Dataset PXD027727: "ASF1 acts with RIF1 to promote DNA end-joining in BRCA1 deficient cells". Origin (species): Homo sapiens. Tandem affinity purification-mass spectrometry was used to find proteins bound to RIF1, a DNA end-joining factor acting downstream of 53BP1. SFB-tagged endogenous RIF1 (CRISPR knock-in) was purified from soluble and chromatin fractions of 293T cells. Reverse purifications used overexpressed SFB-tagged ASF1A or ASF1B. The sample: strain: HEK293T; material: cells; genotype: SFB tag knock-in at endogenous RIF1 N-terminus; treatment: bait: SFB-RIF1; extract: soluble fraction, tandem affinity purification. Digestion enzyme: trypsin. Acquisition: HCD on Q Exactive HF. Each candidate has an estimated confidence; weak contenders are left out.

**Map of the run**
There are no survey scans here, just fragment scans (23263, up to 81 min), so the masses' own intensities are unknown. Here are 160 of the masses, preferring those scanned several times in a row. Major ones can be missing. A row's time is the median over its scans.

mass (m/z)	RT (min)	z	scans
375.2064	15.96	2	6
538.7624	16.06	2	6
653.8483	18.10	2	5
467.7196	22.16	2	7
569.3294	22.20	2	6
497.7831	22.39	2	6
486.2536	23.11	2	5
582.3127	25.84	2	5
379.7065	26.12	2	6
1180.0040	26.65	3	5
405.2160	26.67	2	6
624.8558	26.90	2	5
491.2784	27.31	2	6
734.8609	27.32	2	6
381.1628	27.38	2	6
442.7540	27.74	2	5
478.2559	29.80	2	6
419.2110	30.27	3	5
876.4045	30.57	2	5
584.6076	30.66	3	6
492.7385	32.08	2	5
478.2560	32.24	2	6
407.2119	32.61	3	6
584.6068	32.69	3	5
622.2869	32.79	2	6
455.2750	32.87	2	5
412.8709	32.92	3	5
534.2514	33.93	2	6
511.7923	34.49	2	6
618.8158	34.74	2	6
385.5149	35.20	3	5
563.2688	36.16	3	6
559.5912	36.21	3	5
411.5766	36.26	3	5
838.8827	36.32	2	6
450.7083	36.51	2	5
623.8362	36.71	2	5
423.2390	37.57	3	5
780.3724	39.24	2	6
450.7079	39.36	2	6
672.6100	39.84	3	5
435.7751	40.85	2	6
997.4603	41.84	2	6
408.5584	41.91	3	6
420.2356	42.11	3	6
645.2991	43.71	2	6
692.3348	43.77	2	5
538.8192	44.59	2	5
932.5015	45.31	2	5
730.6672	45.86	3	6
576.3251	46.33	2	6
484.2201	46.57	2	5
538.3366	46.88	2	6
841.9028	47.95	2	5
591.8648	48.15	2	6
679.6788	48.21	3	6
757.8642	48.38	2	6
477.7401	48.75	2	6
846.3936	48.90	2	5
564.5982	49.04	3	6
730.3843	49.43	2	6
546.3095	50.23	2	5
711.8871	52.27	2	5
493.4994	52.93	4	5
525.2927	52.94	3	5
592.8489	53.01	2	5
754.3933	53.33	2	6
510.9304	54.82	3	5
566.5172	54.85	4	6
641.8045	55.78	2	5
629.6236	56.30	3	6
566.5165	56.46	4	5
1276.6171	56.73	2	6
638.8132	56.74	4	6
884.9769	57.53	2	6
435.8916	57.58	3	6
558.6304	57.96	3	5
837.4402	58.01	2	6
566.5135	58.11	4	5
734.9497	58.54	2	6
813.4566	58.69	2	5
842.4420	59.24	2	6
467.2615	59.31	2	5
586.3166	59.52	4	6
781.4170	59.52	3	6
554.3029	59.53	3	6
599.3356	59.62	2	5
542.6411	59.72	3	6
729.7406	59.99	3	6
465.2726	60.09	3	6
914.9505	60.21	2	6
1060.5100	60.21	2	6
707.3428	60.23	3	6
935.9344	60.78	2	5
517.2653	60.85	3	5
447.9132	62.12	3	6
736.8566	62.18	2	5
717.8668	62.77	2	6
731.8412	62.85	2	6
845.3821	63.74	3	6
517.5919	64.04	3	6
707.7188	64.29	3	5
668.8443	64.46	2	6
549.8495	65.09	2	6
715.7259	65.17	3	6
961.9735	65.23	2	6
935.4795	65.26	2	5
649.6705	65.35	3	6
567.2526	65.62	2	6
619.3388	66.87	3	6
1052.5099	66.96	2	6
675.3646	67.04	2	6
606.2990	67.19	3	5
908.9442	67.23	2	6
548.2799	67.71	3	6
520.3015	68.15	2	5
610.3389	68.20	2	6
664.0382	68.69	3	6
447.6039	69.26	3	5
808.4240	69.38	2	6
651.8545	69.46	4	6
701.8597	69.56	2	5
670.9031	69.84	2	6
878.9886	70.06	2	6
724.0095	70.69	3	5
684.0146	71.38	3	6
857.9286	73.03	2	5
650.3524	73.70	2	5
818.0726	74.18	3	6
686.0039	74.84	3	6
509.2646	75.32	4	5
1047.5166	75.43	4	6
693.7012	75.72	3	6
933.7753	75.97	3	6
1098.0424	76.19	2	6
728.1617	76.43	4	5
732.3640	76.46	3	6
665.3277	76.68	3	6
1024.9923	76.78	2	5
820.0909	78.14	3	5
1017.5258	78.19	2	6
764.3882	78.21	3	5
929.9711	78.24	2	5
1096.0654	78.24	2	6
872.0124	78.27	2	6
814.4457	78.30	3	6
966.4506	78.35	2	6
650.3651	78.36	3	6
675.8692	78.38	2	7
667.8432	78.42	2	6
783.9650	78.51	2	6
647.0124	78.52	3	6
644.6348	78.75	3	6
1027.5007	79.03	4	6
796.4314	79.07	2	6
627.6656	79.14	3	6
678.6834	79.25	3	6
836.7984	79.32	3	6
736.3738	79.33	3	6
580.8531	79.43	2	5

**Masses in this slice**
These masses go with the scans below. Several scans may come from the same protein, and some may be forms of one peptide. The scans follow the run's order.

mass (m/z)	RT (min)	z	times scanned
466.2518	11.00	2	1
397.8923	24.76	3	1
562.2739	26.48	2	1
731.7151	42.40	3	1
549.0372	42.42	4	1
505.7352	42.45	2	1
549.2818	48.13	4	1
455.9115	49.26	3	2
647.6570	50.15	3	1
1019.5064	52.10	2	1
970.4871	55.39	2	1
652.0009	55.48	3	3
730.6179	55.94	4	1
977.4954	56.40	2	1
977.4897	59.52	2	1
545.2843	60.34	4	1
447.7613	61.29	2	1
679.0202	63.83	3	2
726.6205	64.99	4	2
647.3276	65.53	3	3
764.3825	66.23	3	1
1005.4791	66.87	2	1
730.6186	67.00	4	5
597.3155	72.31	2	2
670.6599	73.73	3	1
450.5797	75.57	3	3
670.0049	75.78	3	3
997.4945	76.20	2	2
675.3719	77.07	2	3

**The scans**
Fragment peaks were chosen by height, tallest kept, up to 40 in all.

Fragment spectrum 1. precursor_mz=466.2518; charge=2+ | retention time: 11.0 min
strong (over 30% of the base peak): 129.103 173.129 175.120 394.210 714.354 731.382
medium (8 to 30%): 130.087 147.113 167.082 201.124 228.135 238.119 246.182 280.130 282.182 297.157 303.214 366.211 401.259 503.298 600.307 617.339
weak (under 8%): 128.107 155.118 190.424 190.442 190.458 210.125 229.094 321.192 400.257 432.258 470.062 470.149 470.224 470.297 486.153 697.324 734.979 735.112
Candidate: SINNAEKR (high, 99%)
Protein: Small ribosomal subunit protein uS8 (RPS15A, P62244)
Fragment assignments:
- 175.12: y1
- 303.21: y2
- 432.26: y3
- 503.30: y4
- 617.34: y5
- 731.38: y6
- 201.12: b2
- 600.31: y5-NH3
- 714.35: y6-NH3
- 297.16: b3-H2O
- 173.13: a2
- 228.14: int(IN)
- 229.09: int(NN)

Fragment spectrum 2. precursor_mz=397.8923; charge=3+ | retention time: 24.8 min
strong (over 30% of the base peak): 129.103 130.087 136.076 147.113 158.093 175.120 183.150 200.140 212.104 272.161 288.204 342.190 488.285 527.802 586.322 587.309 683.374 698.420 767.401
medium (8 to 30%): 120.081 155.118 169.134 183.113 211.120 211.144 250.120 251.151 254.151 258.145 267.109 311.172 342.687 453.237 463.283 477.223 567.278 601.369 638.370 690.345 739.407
Candidate: HEARPLAELR (high, 99%)
Protein: Protein PML (PML, P29590)
Fragment assignments:
- 175.12: y1
- 288.20: y2
- 488.29: y4
- 601.37: y5
- 698.42: y6
- 463.28: y8++
- 527.80: y9++
- 267.11: b2
- 158.09: y1-NH3
- 477.22: b4-NH3

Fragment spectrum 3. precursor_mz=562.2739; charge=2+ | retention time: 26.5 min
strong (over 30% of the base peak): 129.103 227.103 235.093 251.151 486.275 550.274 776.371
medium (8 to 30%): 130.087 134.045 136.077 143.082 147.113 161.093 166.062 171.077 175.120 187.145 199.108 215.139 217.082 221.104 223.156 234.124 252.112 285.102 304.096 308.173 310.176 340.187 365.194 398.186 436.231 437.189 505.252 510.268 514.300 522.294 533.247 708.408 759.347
Candidate: IHNANPELTD (high, 99%)
Protein: Acetyl-CoA carboxylase 1 (ACACA, Q13085)
Fragment assignments:
- 134.05: y1
- 235.09: y2
- 759.35: y7
- 251.15: b2
- 365.19: b3
- 436.23: b4
- 550.27: b5
- 776.37: b7
- 217.08: y2-H2O
- 533.25: b5-NH3
- 223.16: a2
- 340.19: int(PEL)
- 437.19: int(HNAN)

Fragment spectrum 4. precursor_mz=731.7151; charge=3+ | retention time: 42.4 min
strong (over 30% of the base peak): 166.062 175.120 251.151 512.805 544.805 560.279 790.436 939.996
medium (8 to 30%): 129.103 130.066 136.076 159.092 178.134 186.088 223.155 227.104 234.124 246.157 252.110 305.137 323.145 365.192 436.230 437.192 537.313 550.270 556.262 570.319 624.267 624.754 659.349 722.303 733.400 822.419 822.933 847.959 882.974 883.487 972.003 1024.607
Compared with scan 3, the neutral mass is about 1069.59 Da heavier. Recurring here: scan 3's b2, b3, b4 and b5.
Candidate: IHNANPELTDGQIQAM(ox)LRR (fairly high, 90%)
Protein: Acetyl-CoA carboxylase 1 (ACACA, Q13085)
Fragment assignments:
- 175.12: y1
- 790.44: y6
- 544.81: y9++
- 822.42: y14++
- 972.00: y17++
- 251.15: b2
- 365.19: b3
- 436.23: b4
- 550.27: b5
- 1024.61: y9-CH4SO
- 512.81: y9-CH4SO++
- 940.00: y17-CH4SO++
- 223.16: a2
- 323.15: int(HNA)
- 437.19: int(HNAN)
- 556.26: int(PELTD)

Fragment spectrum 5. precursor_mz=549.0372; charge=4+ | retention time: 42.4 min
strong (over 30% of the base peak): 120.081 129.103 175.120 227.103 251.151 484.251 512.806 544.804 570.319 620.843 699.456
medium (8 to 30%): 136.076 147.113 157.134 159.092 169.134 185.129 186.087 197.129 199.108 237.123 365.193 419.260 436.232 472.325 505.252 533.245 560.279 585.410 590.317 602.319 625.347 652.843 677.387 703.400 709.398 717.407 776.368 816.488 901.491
The same neutral mass as scan 4, in a different charge state and at about the same time. Shared peaks include that scan's b2, b3, b4, y1 and y9++.
Candidate: IHNANPELTDGQIQAM(ox)LRR (fairly high, 90%)
Protein: Acetyl-CoA carboxylase 1 (ACACA, Q13085)
Fragment assignments:
- 175.12: y1
- 544.80: y9++
- 602.32: y10++
- 652.84: y11++
- 251.15: b2
- 365.19: b3
- 436.23: b4
- 776.37: b7
- 512.81: y9-CH4SO++
- 570.32: y10-CH4SO++
- 620.84: y11-CH4SO++
- 533.25: b5-NH3

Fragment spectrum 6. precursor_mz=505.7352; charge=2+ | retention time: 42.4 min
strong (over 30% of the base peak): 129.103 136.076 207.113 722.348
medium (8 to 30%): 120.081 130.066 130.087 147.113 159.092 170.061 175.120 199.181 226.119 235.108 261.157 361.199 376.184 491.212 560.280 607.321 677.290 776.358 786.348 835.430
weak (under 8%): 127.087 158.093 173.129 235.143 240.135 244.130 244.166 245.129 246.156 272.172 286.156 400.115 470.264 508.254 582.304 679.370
Candidate: AYVWDN(deam)NK (fairly high, 95%)
Protein: Acetyl-CoA carboxylase 1 (ACACA, Q13085)
Fragment assignments:
- 147.11: y1
- 261.16: y2
- 376.18: y3
- 491.21: y4
- 677.29: y5
- 776.36: y6
- 235.11: b2
- 129.10: y1-H2O
- 130.09: y1-NH3
- 244.13: y2-NH3
- 207.11: a2
- 286.16: int(VW)
- 136.08: imm Y
- 159.09: imm W

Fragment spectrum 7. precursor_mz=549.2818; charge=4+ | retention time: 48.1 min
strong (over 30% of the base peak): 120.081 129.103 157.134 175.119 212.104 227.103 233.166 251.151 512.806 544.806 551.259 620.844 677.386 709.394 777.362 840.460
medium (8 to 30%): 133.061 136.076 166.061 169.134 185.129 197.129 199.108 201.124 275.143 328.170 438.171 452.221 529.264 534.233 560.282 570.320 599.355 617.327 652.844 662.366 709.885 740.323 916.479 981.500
Compared with scan 4, the neutral mass is about 0.97 Da heavier. Shared peaks include that scan's b2, y1 and y9++.
Candidate: IHN(deam)ANPELTDGQIQAM(ox)LRR (low, 50%) / IHNAN(deam)PELTDGQIQAM(ox)LRR (very low, 35%)
Localization is not certain.
Protein: Acetyl-CoA carboxylase 1 (ACACA, Q13085)
Fragment assignments for the first candidate:
- 175.12: y1
- 544.81: y9++
- 652.84: y11++
- 251.15: b2
- 551.26: b5
- 777.36: b7
- 512.81: y9-CH4SO++
- 620.84: y11-CH4SO++
- 534.23: b5-NH3
- 438.17: int(HN(deam)AN)

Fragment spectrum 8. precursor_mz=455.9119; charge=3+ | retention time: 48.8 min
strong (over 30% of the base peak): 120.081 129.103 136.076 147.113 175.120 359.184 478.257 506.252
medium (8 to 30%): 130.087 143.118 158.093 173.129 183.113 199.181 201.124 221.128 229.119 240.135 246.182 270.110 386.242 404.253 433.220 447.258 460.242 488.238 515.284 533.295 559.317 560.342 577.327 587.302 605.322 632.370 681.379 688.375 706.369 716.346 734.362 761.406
Candidate: RW(ox)FVEVEGTVK (medium, 75%)
Protein: Acetyl-CoA carboxylase 1 (ACACA, Q13085), if the peptide is right
Fragment assignments:
- 147.11: y1
- 246.18: y2
- 404.25: y4
- 533.30: y5
- 632.37: y6
- 761.41: y7
- 359.18: b2
- 506.25: b3
- 605.32: b4
- 734.36: b5
- 129.10: y1-H2O
- 130.09: y1-NH3
- 386.24: y4-H2O
- 515.28: y5-H2O
- 488.24: b3-H2O
- 478.26: a3
- 577.33: a4
- 706.37: a5
- 173.13: int(TV-CO)
- 183.11: int(TV-H2O)
- 201.12: int(TV)
- 229.12: int(VE)
- 120.08: imm F

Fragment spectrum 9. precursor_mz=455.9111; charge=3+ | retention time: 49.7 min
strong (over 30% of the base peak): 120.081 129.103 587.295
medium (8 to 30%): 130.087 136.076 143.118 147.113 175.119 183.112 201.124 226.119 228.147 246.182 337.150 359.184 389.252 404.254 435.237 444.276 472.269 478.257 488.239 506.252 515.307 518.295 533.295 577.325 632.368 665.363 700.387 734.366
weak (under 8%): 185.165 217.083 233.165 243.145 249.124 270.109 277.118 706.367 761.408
Candidate: RW(ox)FVEVEGTVK (medium, 75%)
Protein: Acetyl-CoA carboxylase 1 (ACACA, Q13085), if the peptide is right
Fragment assignments:
- 147.11: y1
- 246.18: y2
- 404.25: y4
- 533.30: y5
- 632.37: y6
- 761.41: y7
- 359.18: b2
- 506.25: b3
- 734.37: b5
- 129.10: y1-H2O
- 130.09: y1-NH3
- 488.24: b3-H2O
- 478.26: a3
- 706.37: a5
- 120.08: imm F

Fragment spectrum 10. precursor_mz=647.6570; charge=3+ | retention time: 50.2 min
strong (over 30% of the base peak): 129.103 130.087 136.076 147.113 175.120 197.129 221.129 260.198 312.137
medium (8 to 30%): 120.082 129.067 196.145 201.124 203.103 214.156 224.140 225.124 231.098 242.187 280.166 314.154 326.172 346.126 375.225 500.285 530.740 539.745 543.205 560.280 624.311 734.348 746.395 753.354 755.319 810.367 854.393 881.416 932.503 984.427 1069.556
Candidate: QLTEEDGVHSVIEEN(deam)IK (fairly high, 90%)
Protein: Acetyl-CoA carboxylase 1 (ACACA, Q13085)
Fragment assignments:
- 147.11: y1
- 260.20: y2
- 375.23: y3
- 746.40: y6
- 932.50: y8
- 1069.56: y9
- 129.10: y1-H2O
- 130.09: y1-NH3
- 242.19: y2-H2O
- 224.14: b2-H2O
- 225.12: b2-NH3
- 326.17: b3-NH3
- 755.32: b7-H2O
- 854.39: b8-H2O
- 539.75: b10-H2O++
- 214.16: a2

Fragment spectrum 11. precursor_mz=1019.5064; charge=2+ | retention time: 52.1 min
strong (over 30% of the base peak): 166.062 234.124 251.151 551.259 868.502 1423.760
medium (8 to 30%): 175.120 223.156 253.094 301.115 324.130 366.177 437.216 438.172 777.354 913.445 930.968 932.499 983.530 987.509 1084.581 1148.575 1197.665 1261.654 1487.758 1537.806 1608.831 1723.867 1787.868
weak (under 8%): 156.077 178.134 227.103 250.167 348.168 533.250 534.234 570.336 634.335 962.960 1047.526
Candidate: IHN(deam)ANPELTDGQIQAM(ox)LR (high, 99%)
Protein: Acetyl-CoA carboxylase 1 (ACACA, Q13085)
Fragment assignments:
- 175.12: y1
- 634.34: y5
- 932.50: y8
- 1047.53: y9
- 1148.58: y10
- 1261.65: y11
- 1487.76: y13
- 1787.87: y16
- 962.96: y17++
- 251.15: b2
- 366.18: b3
- 437.22: b4
- 551.26: b5
- 777.35: b7
- 570.34: y5-CH4SO
- 868.50: y8-CH4SO
- 983.53: y9-CH4SO
- 1084.58: y10-CH4SO
- 1197.67: y11-CH4SO
- 1423.76: y13-CH4SO
- 1537.81: y14-CH4SO
- 1608.83: y15-CH4SO
- 1723.87: y16-CH4SO
- 930.97: y17-CH4SO++
- 348.17: b3-H2O
- 533.25: b5-H2O
- 534.23: b5-NH3
- 223.16: a2
- 987.51: prec-CH4SO++
- 227.10: int(PE)
- 253.09: int(HN(deam))
- 301.12: int(N(deam)AN)
- 324.13: int(HN(deam)A)
- 438.17: int(HN(deam)AN)

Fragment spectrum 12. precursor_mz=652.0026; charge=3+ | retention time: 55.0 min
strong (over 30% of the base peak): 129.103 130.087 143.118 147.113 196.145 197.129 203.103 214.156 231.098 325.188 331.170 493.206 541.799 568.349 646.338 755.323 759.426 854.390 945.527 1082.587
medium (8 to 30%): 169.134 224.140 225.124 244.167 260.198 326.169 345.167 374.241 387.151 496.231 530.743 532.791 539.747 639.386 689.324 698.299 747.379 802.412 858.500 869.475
Candidate: QLTEEDGVHSVIE(me)ENIK (low, 45%) / QLTEEDGVHSVIEE(me)NIK (low, 45%)
Localization is not certain.
Protein: Acetyl-CoA carboxylase 1 (ACACA, Q13085)
Fragment assignments for the first candidate:
- 147.11: y1
- 260.20: y2
- 374.24: y3
- 646.34: y5
- 759.43: y6
- 858.50: y7
- 945.53: y8
- 1082.59: y9
- 541.80: y9++
- 129.10: y1-H2O
- 130.09: y1-NH3
- 532.79: y9-H2O++
- 224.14: b2-H2O
- 225.12: b2-NH3
- 325.19: b3-H2O
- 326.17: b3-NH3
- 698.30: b6-H2O
- 755.32: b7-H2O
- 854.39: b8-H2O
- 496.23: b9-H2O++
- 539.75: b10-H2O++
- 214.16: a2
- 203.10: int(TE-CO)
- 231.10: int(TE)
- 387.15: int(E(me)EN)

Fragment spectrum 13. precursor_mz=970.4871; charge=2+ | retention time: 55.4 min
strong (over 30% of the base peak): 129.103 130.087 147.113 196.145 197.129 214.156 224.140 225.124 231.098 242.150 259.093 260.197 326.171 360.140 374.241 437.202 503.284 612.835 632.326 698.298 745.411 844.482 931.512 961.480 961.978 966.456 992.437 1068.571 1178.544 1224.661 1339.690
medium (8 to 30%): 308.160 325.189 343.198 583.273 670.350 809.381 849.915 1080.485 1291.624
Against scan 10, this peptide measures about 0.99 Da lighter. Shared peaks include that scan's y1 and y2. Moved by the same mass: that scan's y3 to 374.24, y6 to 745.41, y8 to 931.51, y9 to 1068.57.
Candidate: QLTEEDGVHSVIEENIK (high, 99%)
Protein: Acetyl-CoA carboxylase 1 (ACACA, Q13085)
Fragment assignments:
- 147.11: y1
- 260.20: y2
- 374.24: y3
- 503.28: y4
- 632.33: y5
- 745.41: y6
- 844.48: y7
- 931.51: y8
- 1068.57: y9
- 1224.66: y11
- 612.84: y11++
- 1339.69: y12
- 670.35: y12++
- 849.92: y15++
- 242.15: b2
- 343.20: b3
- 129.10: y1-H2O
- 130.09: y1-NH3
- 224.14: b2-H2O
- 225.12: b2-NH3
- 325.19: b3-H2O
- 326.17: b3-NH3
- 583.27: b5-H2O
- 698.30: b6-H2O
- 992.44: b9-NH3
- 1178.54: b11-NH3
- 1291.62: b12-NH3
- 214.16: a2
- 961.48: prec-H2O++
- 961.98: prec-NH3++
- 231.10: int(TE)
- 259.09: int(EE)
- 360.14: int(TEE)

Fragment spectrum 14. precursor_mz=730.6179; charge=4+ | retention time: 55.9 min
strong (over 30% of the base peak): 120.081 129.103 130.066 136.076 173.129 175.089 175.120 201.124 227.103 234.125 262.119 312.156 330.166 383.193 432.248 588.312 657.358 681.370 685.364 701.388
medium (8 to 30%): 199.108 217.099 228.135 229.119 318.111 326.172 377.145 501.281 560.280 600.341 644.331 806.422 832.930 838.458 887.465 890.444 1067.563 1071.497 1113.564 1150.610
Candidate: SLVQANPEVAMDSIIHM(ox)TQHISPTQR (fairly high, 90%)
Protein: Acetyl-CoA carboxylase 1 (ACACA, Q13085)
Fragment assignments:
- 175.12: y1
- 501.28: y4
- 588.31: y5
- 701.39: y6
- 838.46: y7
- 1067.56: y9
- 832.93: y14++
- 890.44: y15++
- 201.12: b2
- 173.13: a2
- 318.11: int(AMD)
- 326.17: int(PEV)

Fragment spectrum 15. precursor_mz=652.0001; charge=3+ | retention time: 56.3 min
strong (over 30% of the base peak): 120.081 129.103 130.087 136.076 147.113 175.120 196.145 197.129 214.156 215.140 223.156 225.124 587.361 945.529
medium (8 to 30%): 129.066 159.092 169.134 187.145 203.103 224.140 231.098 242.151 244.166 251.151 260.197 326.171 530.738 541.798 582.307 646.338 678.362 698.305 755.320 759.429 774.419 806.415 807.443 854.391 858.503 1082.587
Candidate: QLTEEDGVHSVIEE(me)NIK (low, 45%) / QLTEEDGVHSVIE(me)ENIK (low, 45%)
Localization is not certain.
Protein: Acetyl-CoA carboxylase 1 (ACACA, Q13085)
Fragment assignments for the first candidate:
- 147.11: y1
- 260.20: y2
- 646.34: y5
- 759.43: y6
- 858.50: y7
- 945.53: y8
- 1082.59: y9
- 541.80: y9++
- 242.15: b2
- 129.10: y1-H2O
- 130.09: y1-NH3
- 224.14: b2-H2O
- 225.12: b2-NH3
- 326.17: b3-NH3
- 698.31: b6-H2O
- 755.32: b7-H2O
- 854.39: b8-H2O
- 214.16: a2

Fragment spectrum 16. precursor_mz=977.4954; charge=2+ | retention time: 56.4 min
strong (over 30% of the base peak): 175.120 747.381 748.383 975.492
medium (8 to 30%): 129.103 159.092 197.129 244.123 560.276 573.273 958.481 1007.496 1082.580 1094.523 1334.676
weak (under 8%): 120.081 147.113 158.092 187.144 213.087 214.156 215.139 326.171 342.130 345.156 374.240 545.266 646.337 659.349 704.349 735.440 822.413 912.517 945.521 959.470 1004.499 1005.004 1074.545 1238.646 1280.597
Candidate: QLTEEDGVHSVIEE(me)NIK (very low, 20%) / QLTEEDGVHSVIE(me)ENIK (very low, 20%)
Localization is not certain.
Protein: Acetyl-CoA carboxylase 1 (ACACA, Q13085), if the peptide is right
Fragment assignments for the first candidate:
- 147.11: y1
- 374.24: y3
- 646.34: y5
- 945.52: y8
- 1082.58: y9
- 129.10: y1-H2O
- 326.17: b3-NH3
- 214.16: a2

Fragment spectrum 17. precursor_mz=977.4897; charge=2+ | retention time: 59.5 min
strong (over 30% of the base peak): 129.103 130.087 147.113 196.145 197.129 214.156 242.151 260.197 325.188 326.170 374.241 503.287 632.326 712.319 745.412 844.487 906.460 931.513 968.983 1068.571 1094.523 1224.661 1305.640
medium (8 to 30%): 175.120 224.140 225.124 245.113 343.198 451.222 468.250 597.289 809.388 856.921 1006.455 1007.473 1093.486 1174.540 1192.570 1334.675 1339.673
Compared with scan 13, the neutral mass is about 14.01 Da heavier. Shared peaks include scan 13's y3, y4, y5, y6, y7, y8, y9 and y11. Moved by the same mass, divided by the ion's charge: scan 13's y15++ to 856.92.
Candidate: QLTE(me)EDGVHSVIEENIK (medium, 75%) / QLTEE(me)DGVHSVIEENIK (very low, 10%)
Localization is not certain.
Protein: Acetyl-CoA carboxylase 1 (ACACA, Q13085)
Fragment assignments for the first candidate:
- 147.11: y1
- 260.20: y2
- 374.24: y3
- 503.29: y4
- 632.33: y5
- 745.41: y6
- 844.49: y7
- 931.51: y8
- 1068.57: y9
- 1224.66: y11
- 856.92: y15++
- 242.15: b2
- 343.20: b3
- 129.10: y1-H2O
- 130.09: y1-NH3
- 224.14: b2-H2O
- 225.12: b2-NH3
- 325.19: b3-H2O
- 326.17: b3-NH3
- 468.25: b4-H2O
- 597.29: b5-H2O
- 712.32: b6-H2O
- 1006.46: b9-NH3
- 1093.49: b10-NH3
- 1305.64: b12-NH3
- 214.16: a2
- 968.98: prec-NH3++
- 245.11: int(TE(me))

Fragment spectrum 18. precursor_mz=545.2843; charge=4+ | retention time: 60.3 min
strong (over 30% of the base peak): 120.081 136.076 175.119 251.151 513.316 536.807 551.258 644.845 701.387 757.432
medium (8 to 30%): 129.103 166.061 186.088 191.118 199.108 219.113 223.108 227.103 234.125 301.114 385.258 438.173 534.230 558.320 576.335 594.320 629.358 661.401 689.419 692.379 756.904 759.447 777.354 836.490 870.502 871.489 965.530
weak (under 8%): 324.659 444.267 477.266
Relative to scan 11, the neutral mass is about 140.11 Da heavier. The peaks in common include scan 11's b2, b5, b7 and y1.
Candidate: IHN(deam)ANPELTDGQIQAMLRR (low, 60%) / IHNAN(deam)PELTDGQIQAMLRR (very low, 35%)
Localization is not certain.
Protein: Acetyl-CoA carboxylase 1 (ACACA, Q13085)
Fragment assignments for the first candidate:
- 175.12: y1
- 444.27: y7++
- 536.81: y9++
- 594.32: y10++
- 644.85: y11++
- 701.39: y12++
- 251.15: b2
- 219.11: b4++
- 551.26: b5
- 324.66: b6++
- 777.35: b7
- 558.32: y4-NH3
- 629.36: y5-NH3
- 870.50: y7-NH3
- 692.38: y12-H2O++
- 756.90: y13-H2O++
- 534.23: b5-NH3
- 186.09: int(AN)
- 199.11: int(PE-CO)
- 227.10: int(PE)
- 301.11: int(N(deam)AN)
- 438.17: int(HN(deam)AN)

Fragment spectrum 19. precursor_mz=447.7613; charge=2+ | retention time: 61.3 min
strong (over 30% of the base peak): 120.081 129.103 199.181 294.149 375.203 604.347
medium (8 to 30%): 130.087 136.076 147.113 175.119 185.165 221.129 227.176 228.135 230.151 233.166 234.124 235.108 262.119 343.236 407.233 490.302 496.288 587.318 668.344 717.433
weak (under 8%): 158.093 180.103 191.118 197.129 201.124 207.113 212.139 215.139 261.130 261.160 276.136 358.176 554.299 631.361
Candidate: LLNFLM(ox)K (high, 99%)
Protein: DNA-dependent protein kinase catalytic subunit (PRKDC, P78527)
Fragment assignments:
- 147.11: y1
- 294.15: y2
- 407.23: y3
- 554.30: y4
- 668.34: y5
- 227.18: b2
- 129.10: y1-H2O
- 130.09: y1-NH3
- 230.15: y2-CH4SO
- 276.14: y2-H2O
- 343.24: y3-CH4SO
- 490.30: y4-CH4SO
- 604.35: y5-CH4SO
- 717.43: y6-CH4SO
- 199.18: a2
- 228.14: int(LN)
- 233.17: int(FL-CO)
- 234.12: int(NF-CO)
- 261.16: int(FL)
- 262.12: int(NF)
- 375.20: int(LNF)
- 120.08: imm F

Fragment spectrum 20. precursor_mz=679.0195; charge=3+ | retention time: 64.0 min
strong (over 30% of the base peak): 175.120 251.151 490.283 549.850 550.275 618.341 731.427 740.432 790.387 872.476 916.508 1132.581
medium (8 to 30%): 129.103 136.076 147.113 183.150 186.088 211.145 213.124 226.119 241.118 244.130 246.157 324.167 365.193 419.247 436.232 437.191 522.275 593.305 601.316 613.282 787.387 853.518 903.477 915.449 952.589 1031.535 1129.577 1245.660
Against scan 3, this peptide measures about 911.50 Da heavier. The peaks in common include scan 3's b2, b3, b4 and b5.
Candidate: IHNANPE(me)LTDGQIQAMLR (fairly high, 90%)
Protein: Acetyl-CoA carboxylase 1 (ACACA, Q13085)
Fragment assignments:
- 175.12: y1
- 419.25: y3
- 490.28: y4
- 618.34: y5
- 731.43: y6
- 916.51: y8
- 1031.54: y9
- 1132.58: y10
- 1245.66: y11
- 251.15: b2
- 365.19: b3
- 436.23: b4
- 550.28: b5
- 324.17: b6++
- 790.39: b7
- 903.48: b8
- 601.32: y5-NH3
- 186.09: int(NA)
- 213.12: int(PE(me)-CO)
- 241.12: int(PE(me))
- 437.19: int(HNAN)

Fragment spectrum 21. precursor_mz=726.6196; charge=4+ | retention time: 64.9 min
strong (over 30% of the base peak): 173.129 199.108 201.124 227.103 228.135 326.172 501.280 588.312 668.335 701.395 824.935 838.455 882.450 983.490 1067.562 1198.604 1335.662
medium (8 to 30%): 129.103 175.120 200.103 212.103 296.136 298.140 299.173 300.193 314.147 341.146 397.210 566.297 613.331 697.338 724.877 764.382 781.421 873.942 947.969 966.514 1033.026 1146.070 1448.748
Compared with scan 14, the neutral mass is about 15.99 Da lighter. The peaks in common include that scan's b2, y1, y4, y5, y6, y7 and y9. Shifted by that mass, divided by the ion's charge: scan 14's y14++ to 824.94, y15++ to 882.45.
Candidate: SLVQANPEVAMDSIIHMTQHISPTQR (high, 99%)
Protein: Acetyl-CoA carboxylase 1 (ACACA, Q13085)
Fragment assignments:
- 175.12: y1
- 501.28: y4
- 588.31: y5
- 701.40: y6
- 838.46: y7
- 966.51: y8
- 1067.56: y9
- 1198.60: y10
- 1335.66: y11
- 668.34: y11++
- 1448.75: y12
- 724.88: y12++
- 781.42: y13++
- 824.94: y14++
- 882.45: y15++
- 947.97: y16++
- 983.49: y17++
- 1033.03: y18++
- 1146.07: y20++
- 764.38: y20+++
- 201.12: b2
- 300.19: b3
- 613.33: b6
- 873.94: y15-NH3++
- 173.13: a2
- 199.11: int(PT)
- 200.10: int(QA)
- 212.10: int(NP)
- 227.10: int(PE)
- 228.14: int(VQ)
- 299.17: int(VQA)
- 314.15: int(QAN)
- 326.17: int(PEV)
- 341.15: int(NPE)
- 397.21: int(PEVA)

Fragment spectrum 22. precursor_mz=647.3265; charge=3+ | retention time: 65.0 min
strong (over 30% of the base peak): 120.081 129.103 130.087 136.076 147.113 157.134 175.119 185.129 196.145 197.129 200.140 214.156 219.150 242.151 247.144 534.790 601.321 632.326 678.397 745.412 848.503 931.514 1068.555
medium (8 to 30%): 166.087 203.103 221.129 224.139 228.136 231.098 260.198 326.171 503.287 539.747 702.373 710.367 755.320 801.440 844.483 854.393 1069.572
Same neutral mass as scan 13, at another charge, but 10 min later. Recurring here: scan 13's b2, y1, y2, y4, y5, y6, y7 and y8.
Candidate: QLTEEDGVHSVIEENIK (high, 99%)
Protein: Acetyl-CoA carboxylase 1 (ACACA, Q13085)
Fragment assignments:
- 147.11: y1
- 260.20: y2
- 503.29: y4
- 632.33: y5
- 745.41: y6
- 844.48: y7
- 931.51: y8
- 534.79: y9++
- 242.15: b2
- 129.10: y1-H2O
- 130.09: y1-NH3
- 224.14: b2-H2O
- 326.17: b3-NH3
- 755.32: b7-H2O
- 854.39: b8-H2O
- 539.75: b10-H2O++
- 214.16: a2

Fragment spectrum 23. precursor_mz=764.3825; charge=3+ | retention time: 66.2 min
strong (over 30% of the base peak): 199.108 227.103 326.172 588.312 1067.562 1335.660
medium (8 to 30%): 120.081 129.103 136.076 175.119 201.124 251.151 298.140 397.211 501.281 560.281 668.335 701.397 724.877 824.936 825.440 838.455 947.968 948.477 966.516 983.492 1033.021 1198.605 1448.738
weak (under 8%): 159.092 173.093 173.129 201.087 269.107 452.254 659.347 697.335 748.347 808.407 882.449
Against scan 21, the neutral mass is about 612.32 Da lighter. Recurring here: scan 21's y11++, y12, y12++, y14++, y15++, y16++, y17++ and y18++.
Candidate: PEVAMDSIIHMTQHISPTQR (high, 99%)
Protein: Acetyl-CoA carboxylase 1 (ACACA, Q13085)
Fragment assignments:
- 175.12: y1
- 501.28: y4
- 588.31: y5
- 701.40: y6
- 838.46: y7
- 966.52: y8
- 1067.56: y9
- 1198.61: y10
- 1335.66: y11
- 668.34: y11++
- 1448.74: y12
- 724.88: y12++
- 824.94: y14++
- 882.45: y15++
- 947.97: y16++
- 983.49: y17++
- 1033.02: y18++
- 227.10: b2
- 326.17: b3
- 397.21: b4
- 199.11: a2
- 173.13: int(SI-CO)
- 201.12: int(SI)
- 251.15: int(IH)
- 269.11: int(HM)
- 825.44: y14++ 13C
- 948.48: y16++ 13C

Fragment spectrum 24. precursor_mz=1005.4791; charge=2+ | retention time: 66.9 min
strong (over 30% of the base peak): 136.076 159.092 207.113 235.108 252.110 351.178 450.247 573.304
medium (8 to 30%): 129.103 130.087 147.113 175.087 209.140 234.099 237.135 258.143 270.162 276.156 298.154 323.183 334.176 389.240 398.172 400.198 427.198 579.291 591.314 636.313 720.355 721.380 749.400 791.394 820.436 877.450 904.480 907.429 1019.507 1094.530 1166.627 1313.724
Candidate: AYVWDNNKDLAEW(ox)LEK (fairly high, 90%)
Protein: Acetyl-CoA carboxylase 1 (ACACA, Q13085)
Fragment assignments:
- 147.11: y1
- 276.16: y2
- 389.24: y3
- 591.31: y4
- 720.36: y5
- 791.39: y6
- 904.48: y7
- 1019.51: y8
- 235.11: b2
- 334.18: b3
- 129.10: y1-H2O
- 130.09: y1-NH3
- 258.14: y2-H2O
- 573.30: y4-H2O
- 207.11: a2
- 136.08: imm Y
- 159.09: imm W

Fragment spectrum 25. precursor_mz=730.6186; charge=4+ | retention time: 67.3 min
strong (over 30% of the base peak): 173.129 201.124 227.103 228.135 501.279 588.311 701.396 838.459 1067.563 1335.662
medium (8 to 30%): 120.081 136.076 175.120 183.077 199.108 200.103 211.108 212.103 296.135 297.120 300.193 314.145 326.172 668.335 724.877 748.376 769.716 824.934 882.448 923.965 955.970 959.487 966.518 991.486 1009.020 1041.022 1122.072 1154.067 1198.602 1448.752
Same precursor as scan 14, but 11 min later. A modification may sit on another residue here, which would move the fragments between the two sites. Recurring here: that scan's b2, y1, y4, y5, y6, y7 and y9.
Candidate: SLVQANPEVAM(ox)DSIIHMTQHISPTQR (high, 99%)
Protein: Acetyl-CoA carboxylase 1 (ACACA, Q13085)
Fragment assignments:
- 175.12: y1
- 501.28: y4
- 588.31: y5
- 701.40: y6
- 838.46: y7
- 966.52: y8
- 1067.56: y9
- 1198.60: y10
- 1335.66: y11
- 668.34: y11++
- 1448.75: y12
- 724.88: y12++
- 824.93: y14++
- 882.45: y15++
- 955.97: y16++
- 991.49: y17++
- 1041.02: y18++
- 1154.07: y20++
- 769.72: y20+++
- 201.12: b2
- 300.19: b3
- 923.97: y16-CH4SO++
- 959.49: y17-CH4SO++
- 1009.02: y18-CH4SO++
- 1122.07: y20-CH4SO++
- 173.13: a2
- 199.11: int(PT)
- 200.10: int(QA)
- 212.10: int(NP)
- 227.10: int(PE)
- 228.14: int(VQ)
- 314.15: int(QAN)
- 326.17: int(PEV)

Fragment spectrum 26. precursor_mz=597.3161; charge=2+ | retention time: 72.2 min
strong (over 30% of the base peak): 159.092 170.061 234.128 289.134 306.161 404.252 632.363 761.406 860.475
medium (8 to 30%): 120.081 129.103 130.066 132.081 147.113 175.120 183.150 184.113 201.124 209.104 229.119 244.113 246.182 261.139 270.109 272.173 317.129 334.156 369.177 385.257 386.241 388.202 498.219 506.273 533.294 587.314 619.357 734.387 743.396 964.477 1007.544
Candidate: WFVEVEGTVK (high, 99%)
Protein: Acetyl-CoA carboxylase 1 (ACACA, Q13085)
Fragment assignments:
- 147.11: y1
- 246.18: y2
- 404.25: y4
- 533.29: y5
- 632.36: y6
- 761.41: y7
- 860.48: y8
- 1007.54: y9
- 334.16: b2
- 129.10: y1-H2O
- 386.24: y4-H2O
- 743.40: y7-H2O
- 306.16: a2
- 201.12: int(TV)
- 229.12: int(VE)
- 120.08: imm F
- 159.09: imm W

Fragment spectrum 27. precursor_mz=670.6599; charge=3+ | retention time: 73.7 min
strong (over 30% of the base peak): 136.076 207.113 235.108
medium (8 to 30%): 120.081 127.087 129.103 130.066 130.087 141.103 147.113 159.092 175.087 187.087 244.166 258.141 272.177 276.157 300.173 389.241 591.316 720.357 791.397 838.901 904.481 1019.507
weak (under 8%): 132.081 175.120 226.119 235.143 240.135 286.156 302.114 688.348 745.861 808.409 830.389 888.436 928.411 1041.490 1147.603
Same neutral mass as scan 24, at another charge, but 7 min later. The peaks in common include that scan's y1, y2, y3, y4, y5, y6, y7 and y8.
Candidate: AYVWDNNKDLAEW(ox)LEK (fairly high, 90%)
Protein: Acetyl-CoA carboxylase 1 (ACACA, Q13085)
Fragment assignments:
- 147.11: y1
- 276.16: y2
- 389.24: y3
- 591.32: y4
- 720.36: y5
- 791.40: y6
- 904.48: y7
- 1019.51: y8
- 1147.60: y9
- 688.35: y11++
- 745.86: y12++
- 838.90: y13++
- 888.44: y14++
- 235.11: b2
- 129.10: y1-H2O
- 130.09: y1-NH3
- 830.39: y13-NH3++
- 207.11: a2
- 286.16: int(VW)
- 302.11: int(WD)
- 136.08: imm Y
- 159.09: imm W

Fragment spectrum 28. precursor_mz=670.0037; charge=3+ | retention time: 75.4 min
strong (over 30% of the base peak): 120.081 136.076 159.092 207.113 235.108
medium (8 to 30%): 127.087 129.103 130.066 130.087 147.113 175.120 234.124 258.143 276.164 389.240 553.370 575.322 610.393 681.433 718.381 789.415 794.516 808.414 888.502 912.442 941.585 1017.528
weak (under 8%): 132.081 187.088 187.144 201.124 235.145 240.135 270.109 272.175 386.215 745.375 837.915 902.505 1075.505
Compared with scan 24, the neutral mass is about 1.95 Da lighter. Shared peaks include that scan's b2, y1 and y3. Shifted by that mass: scan 24's y7 to 902.51.
Candidate: AYVWDNNKDLAE(me)WLEK (fairly high, 90%)
Protein: Acetyl-CoA carboxylase 1 (ACACA, Q13085)
Fragment assignments:
- 147.11: y1
- 389.24: y3
- 575.32: y4
- 718.38: y5
- 789.42: y6
- 902.51: y7
- 1017.53: y8
- 837.92: y13++
- 235.11: b2
- 129.10: y1-H2O
- 130.09: y1-NH3
- 258.14: y2-H2O
- 130.07: y2-NH3++
- 207.11: a2
- 136.08: imm Y
- 159.09: imm W

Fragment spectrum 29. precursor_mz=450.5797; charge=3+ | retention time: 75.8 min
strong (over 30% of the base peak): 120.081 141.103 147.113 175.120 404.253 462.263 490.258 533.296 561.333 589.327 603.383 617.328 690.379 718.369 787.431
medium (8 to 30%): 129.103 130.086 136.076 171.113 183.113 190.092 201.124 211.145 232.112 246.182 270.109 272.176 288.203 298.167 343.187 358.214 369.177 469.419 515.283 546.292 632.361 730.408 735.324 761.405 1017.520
Against scan 26, this peptide measures about 156.10 Da heavier. The peaks in common include that scan's y1, y2, y4, y5, y6 and y7. Shifted by that mass: that scan's b2 to 490.26 (b3 here).
Candidate: RWFVEVEGTVK (high, 99%)
Protein: Acetyl-CoA carboxylase 1 (ACACA, Q13085)
Fragment assignments:
- 147.11: y1
- 246.18: y2
- 404.25: y4
- 533.30: y5
- 632.36: y6
- 761.41: y7
- 343.19: b2
- 490.26: b3
- 589.33: b4
- 718.37: b5
- 129.10: y1-H2O
- 130.09: y1-NH3
- 515.28: y5-H2O
- 462.26: a3
- 561.33: a4
- 690.38: a5
- 183.11: int(TV-H2O)
- 201.12: int(TV)
- 120.08: imm F

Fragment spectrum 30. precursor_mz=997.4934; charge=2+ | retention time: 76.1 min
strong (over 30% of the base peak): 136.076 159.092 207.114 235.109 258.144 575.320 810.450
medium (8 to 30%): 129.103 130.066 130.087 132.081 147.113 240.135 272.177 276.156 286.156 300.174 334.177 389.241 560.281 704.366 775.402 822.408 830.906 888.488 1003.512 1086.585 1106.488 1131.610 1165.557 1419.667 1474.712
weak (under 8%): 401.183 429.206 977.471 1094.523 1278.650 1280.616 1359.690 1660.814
Compared with scan 28, this peptide measures about 14.02 Da lighter. The peaks in common include scan 28's b2, y1, y3 and y4. Moved by the same mass, divided by the ion's charge: that scan's y5 to 704.37, y6 to 775.40, y7 to 888.49, y8 to 1003.51, y13++ to 830.91.
Candidate: AYVWDNNKDLAEWLEK (high, 99%)
Protein: Acetyl-CoA carboxylase 1 (ACACA, Q13085)
Fragment assignments:
- 147.11: y1
- 276.16: y2
- 389.24: y3
- 575.32: y4
- 704.37: y5
- 775.40: y6
- 888.49: y7
- 1003.51: y8
- 1131.61: y9
- 1359.69: y11
- 1474.71: y12
- 1660.81: y13
- 830.91: y13++
- 235.11: b2
- 334.18: b3
- 1106.49: b9
- 1419.67: b12
- 129.10: y1-H2O
- 130.09: y1-NH3
- 258.14: y2-H2O
- 207.11: a2
- 272.18: int(WL-CO)
- 286.16: int(VW)
- 300.17: int(WL)
- 401.18: int(VWD)
- 136.08: imm Y
- 159.09: imm W

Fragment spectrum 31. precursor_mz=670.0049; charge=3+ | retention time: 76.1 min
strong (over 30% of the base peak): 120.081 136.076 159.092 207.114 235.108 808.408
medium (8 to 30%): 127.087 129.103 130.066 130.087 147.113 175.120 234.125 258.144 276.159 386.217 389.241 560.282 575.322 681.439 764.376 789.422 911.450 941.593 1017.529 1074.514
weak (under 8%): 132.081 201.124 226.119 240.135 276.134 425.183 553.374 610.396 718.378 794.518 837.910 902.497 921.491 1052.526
The same precursor as scan 28. Recurring here: scan 28's y1, y3, y4, y5, y6, y7, y8 and y13++.
Candidate: AYVWDNNKDLAE(me)WLEK (fairly high, 90%)
Protein: Acetyl-CoA carboxylase 1 (ACACA, Q13085)
Fragment assignments:
- 147.11: y1
- 276.16: y2
- 389.24: y3
- 575.32: y4
- 718.38: y5
- 789.42: y6
- 902.50: y7
- 1017.53: y8
- 837.91: y13++
- 235.11: b2
- 129.10: y1-H2O
- 130.09: y1-NH3
- 258.14: y2-H2O
- 130.07: y2-NH3++
- 207.11: a2
- 136.08: imm Y
- 159.09: imm W

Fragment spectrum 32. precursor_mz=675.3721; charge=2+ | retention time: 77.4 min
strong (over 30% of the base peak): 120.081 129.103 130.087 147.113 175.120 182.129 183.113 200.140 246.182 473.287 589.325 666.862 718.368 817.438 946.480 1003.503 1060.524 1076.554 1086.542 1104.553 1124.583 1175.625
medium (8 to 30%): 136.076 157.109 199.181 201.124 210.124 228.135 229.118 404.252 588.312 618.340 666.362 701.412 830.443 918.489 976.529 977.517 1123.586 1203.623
Same neutral mass as scan 29, at another charge, but 2 min later. Shared peaks include scan 29's b4, b5, y1, y2 and y4.
Candidate: RWFVEVEGTVK (fairly high, 90%)
Protein: Acetyl-CoA carboxylase 1 (ACACA, Q13085)
Fragment assignments:
- 147.11: y1
- 246.18: y2
- 404.25: y4
- 589.33: b4
- 718.37: b5
- 817.44: b6
- 946.48: b7
- 1003.50: b8
- 1104.55: b9
- 1203.62: b10
- 129.10: y1-H2O
- 130.09: y1-NH3
- 588.31: y10-H2O++
- 1086.54: b9-H2O
- 918.49: a7
- 1076.55: a9
- 1175.63: a10
- 666.36: prec-H2O++
- 183.11: int(TV-H2O)
- 201.12: int(TV)
- 229.12: int(VE)
- 120.08: imm F
- 666.86: prec-H2O++ 13C

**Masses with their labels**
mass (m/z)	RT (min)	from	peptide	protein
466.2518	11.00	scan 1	SINNAEKR	RPS15A
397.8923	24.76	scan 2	HEARPLAELR	PML
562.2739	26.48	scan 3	IHNANPELTD	ACACA
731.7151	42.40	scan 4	IHNANPELTDGQIQAM(ox)LRR	ACACA
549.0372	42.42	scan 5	IHNANPELTDGQIQAM(ox)LRR	ACACA
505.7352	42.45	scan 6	AYVWDN(deam)NK	ACACA
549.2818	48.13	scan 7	IHN(deam)ANPELTDGQIQAM(ox)LRR (site uncertain)	ACACA
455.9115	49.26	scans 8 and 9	RW(ox)FVEVEGTVK (uncertain)	ACACA, if the peptide is right
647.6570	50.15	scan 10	QLTEEDGVHSVIEEN(deam)IK	ACACA
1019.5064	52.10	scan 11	IHN(deam)ANPELTDGQIQAM(ox)LR	ACACA
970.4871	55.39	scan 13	QLTEEDGVHSVIEENIK	ACACA
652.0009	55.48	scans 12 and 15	QLTEEDGVHSVIE(me)ENIK (site uncertain)	ACACA
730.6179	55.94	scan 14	SLVQANPEVAMDSIIHM(ox)TQHISPTQR	ACACA
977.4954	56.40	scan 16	QLTEEDGVHSVIEE(me)NIK (only a guess)	ACACA, if the peptide is right
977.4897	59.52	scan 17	QLTE(me)EDGVHSVIEENIK (site uncertain)	ACACA
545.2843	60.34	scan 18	IHN(deam)ANPELTDGQIQAMLRR (site uncertain)	ACACA
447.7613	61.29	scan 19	LLNFLM(ox)K	PRKDC
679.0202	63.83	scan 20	IHNANPE(me)LTDGQIQAMLR	ACACA
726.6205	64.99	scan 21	SLVQANPEVAMDSIIHMTQHISPTQR	ACACA
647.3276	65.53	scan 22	QLTEEDGVHSVIEENIK	ACACA
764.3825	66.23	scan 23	PEVAMDSIIHMTQHISPTQR	ACACA
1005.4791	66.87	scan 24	AYVWDNNKDLAEW(ox)LEK	ACACA
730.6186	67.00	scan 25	SLVQANPEVAM(ox)DSIIHMTQHISPTQR	ACACA
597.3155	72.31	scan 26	WFVEVEGTVK	ACACA
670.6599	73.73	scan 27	AYVWDNNKDLAEW(ox)LEK	ACACA
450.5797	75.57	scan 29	RWFVEVEGTVK	ACACA
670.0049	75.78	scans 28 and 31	AYVWDNNKDLAE(me)WLEK	ACACA
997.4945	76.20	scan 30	AYVWDNNKDLAEWLEK	ACACA
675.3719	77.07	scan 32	RWFVEVEGTVK	ACACA

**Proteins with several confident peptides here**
- Scans 3, 4, 5, 6, 7, 10, 11, 12, 13, 14, 15, 17, 18, 20, 21, 22, 23, 24, 25, 26, 27, 28, 29, 30, 31 and 32: 10 peptides of Acetyl-CoA carboxylase 1 (ACACA, Q13085). These scans cover residues 2232-2293 and 2306-2331 of its 2346 residues. Scans 8, 9 and 16 may belong here too.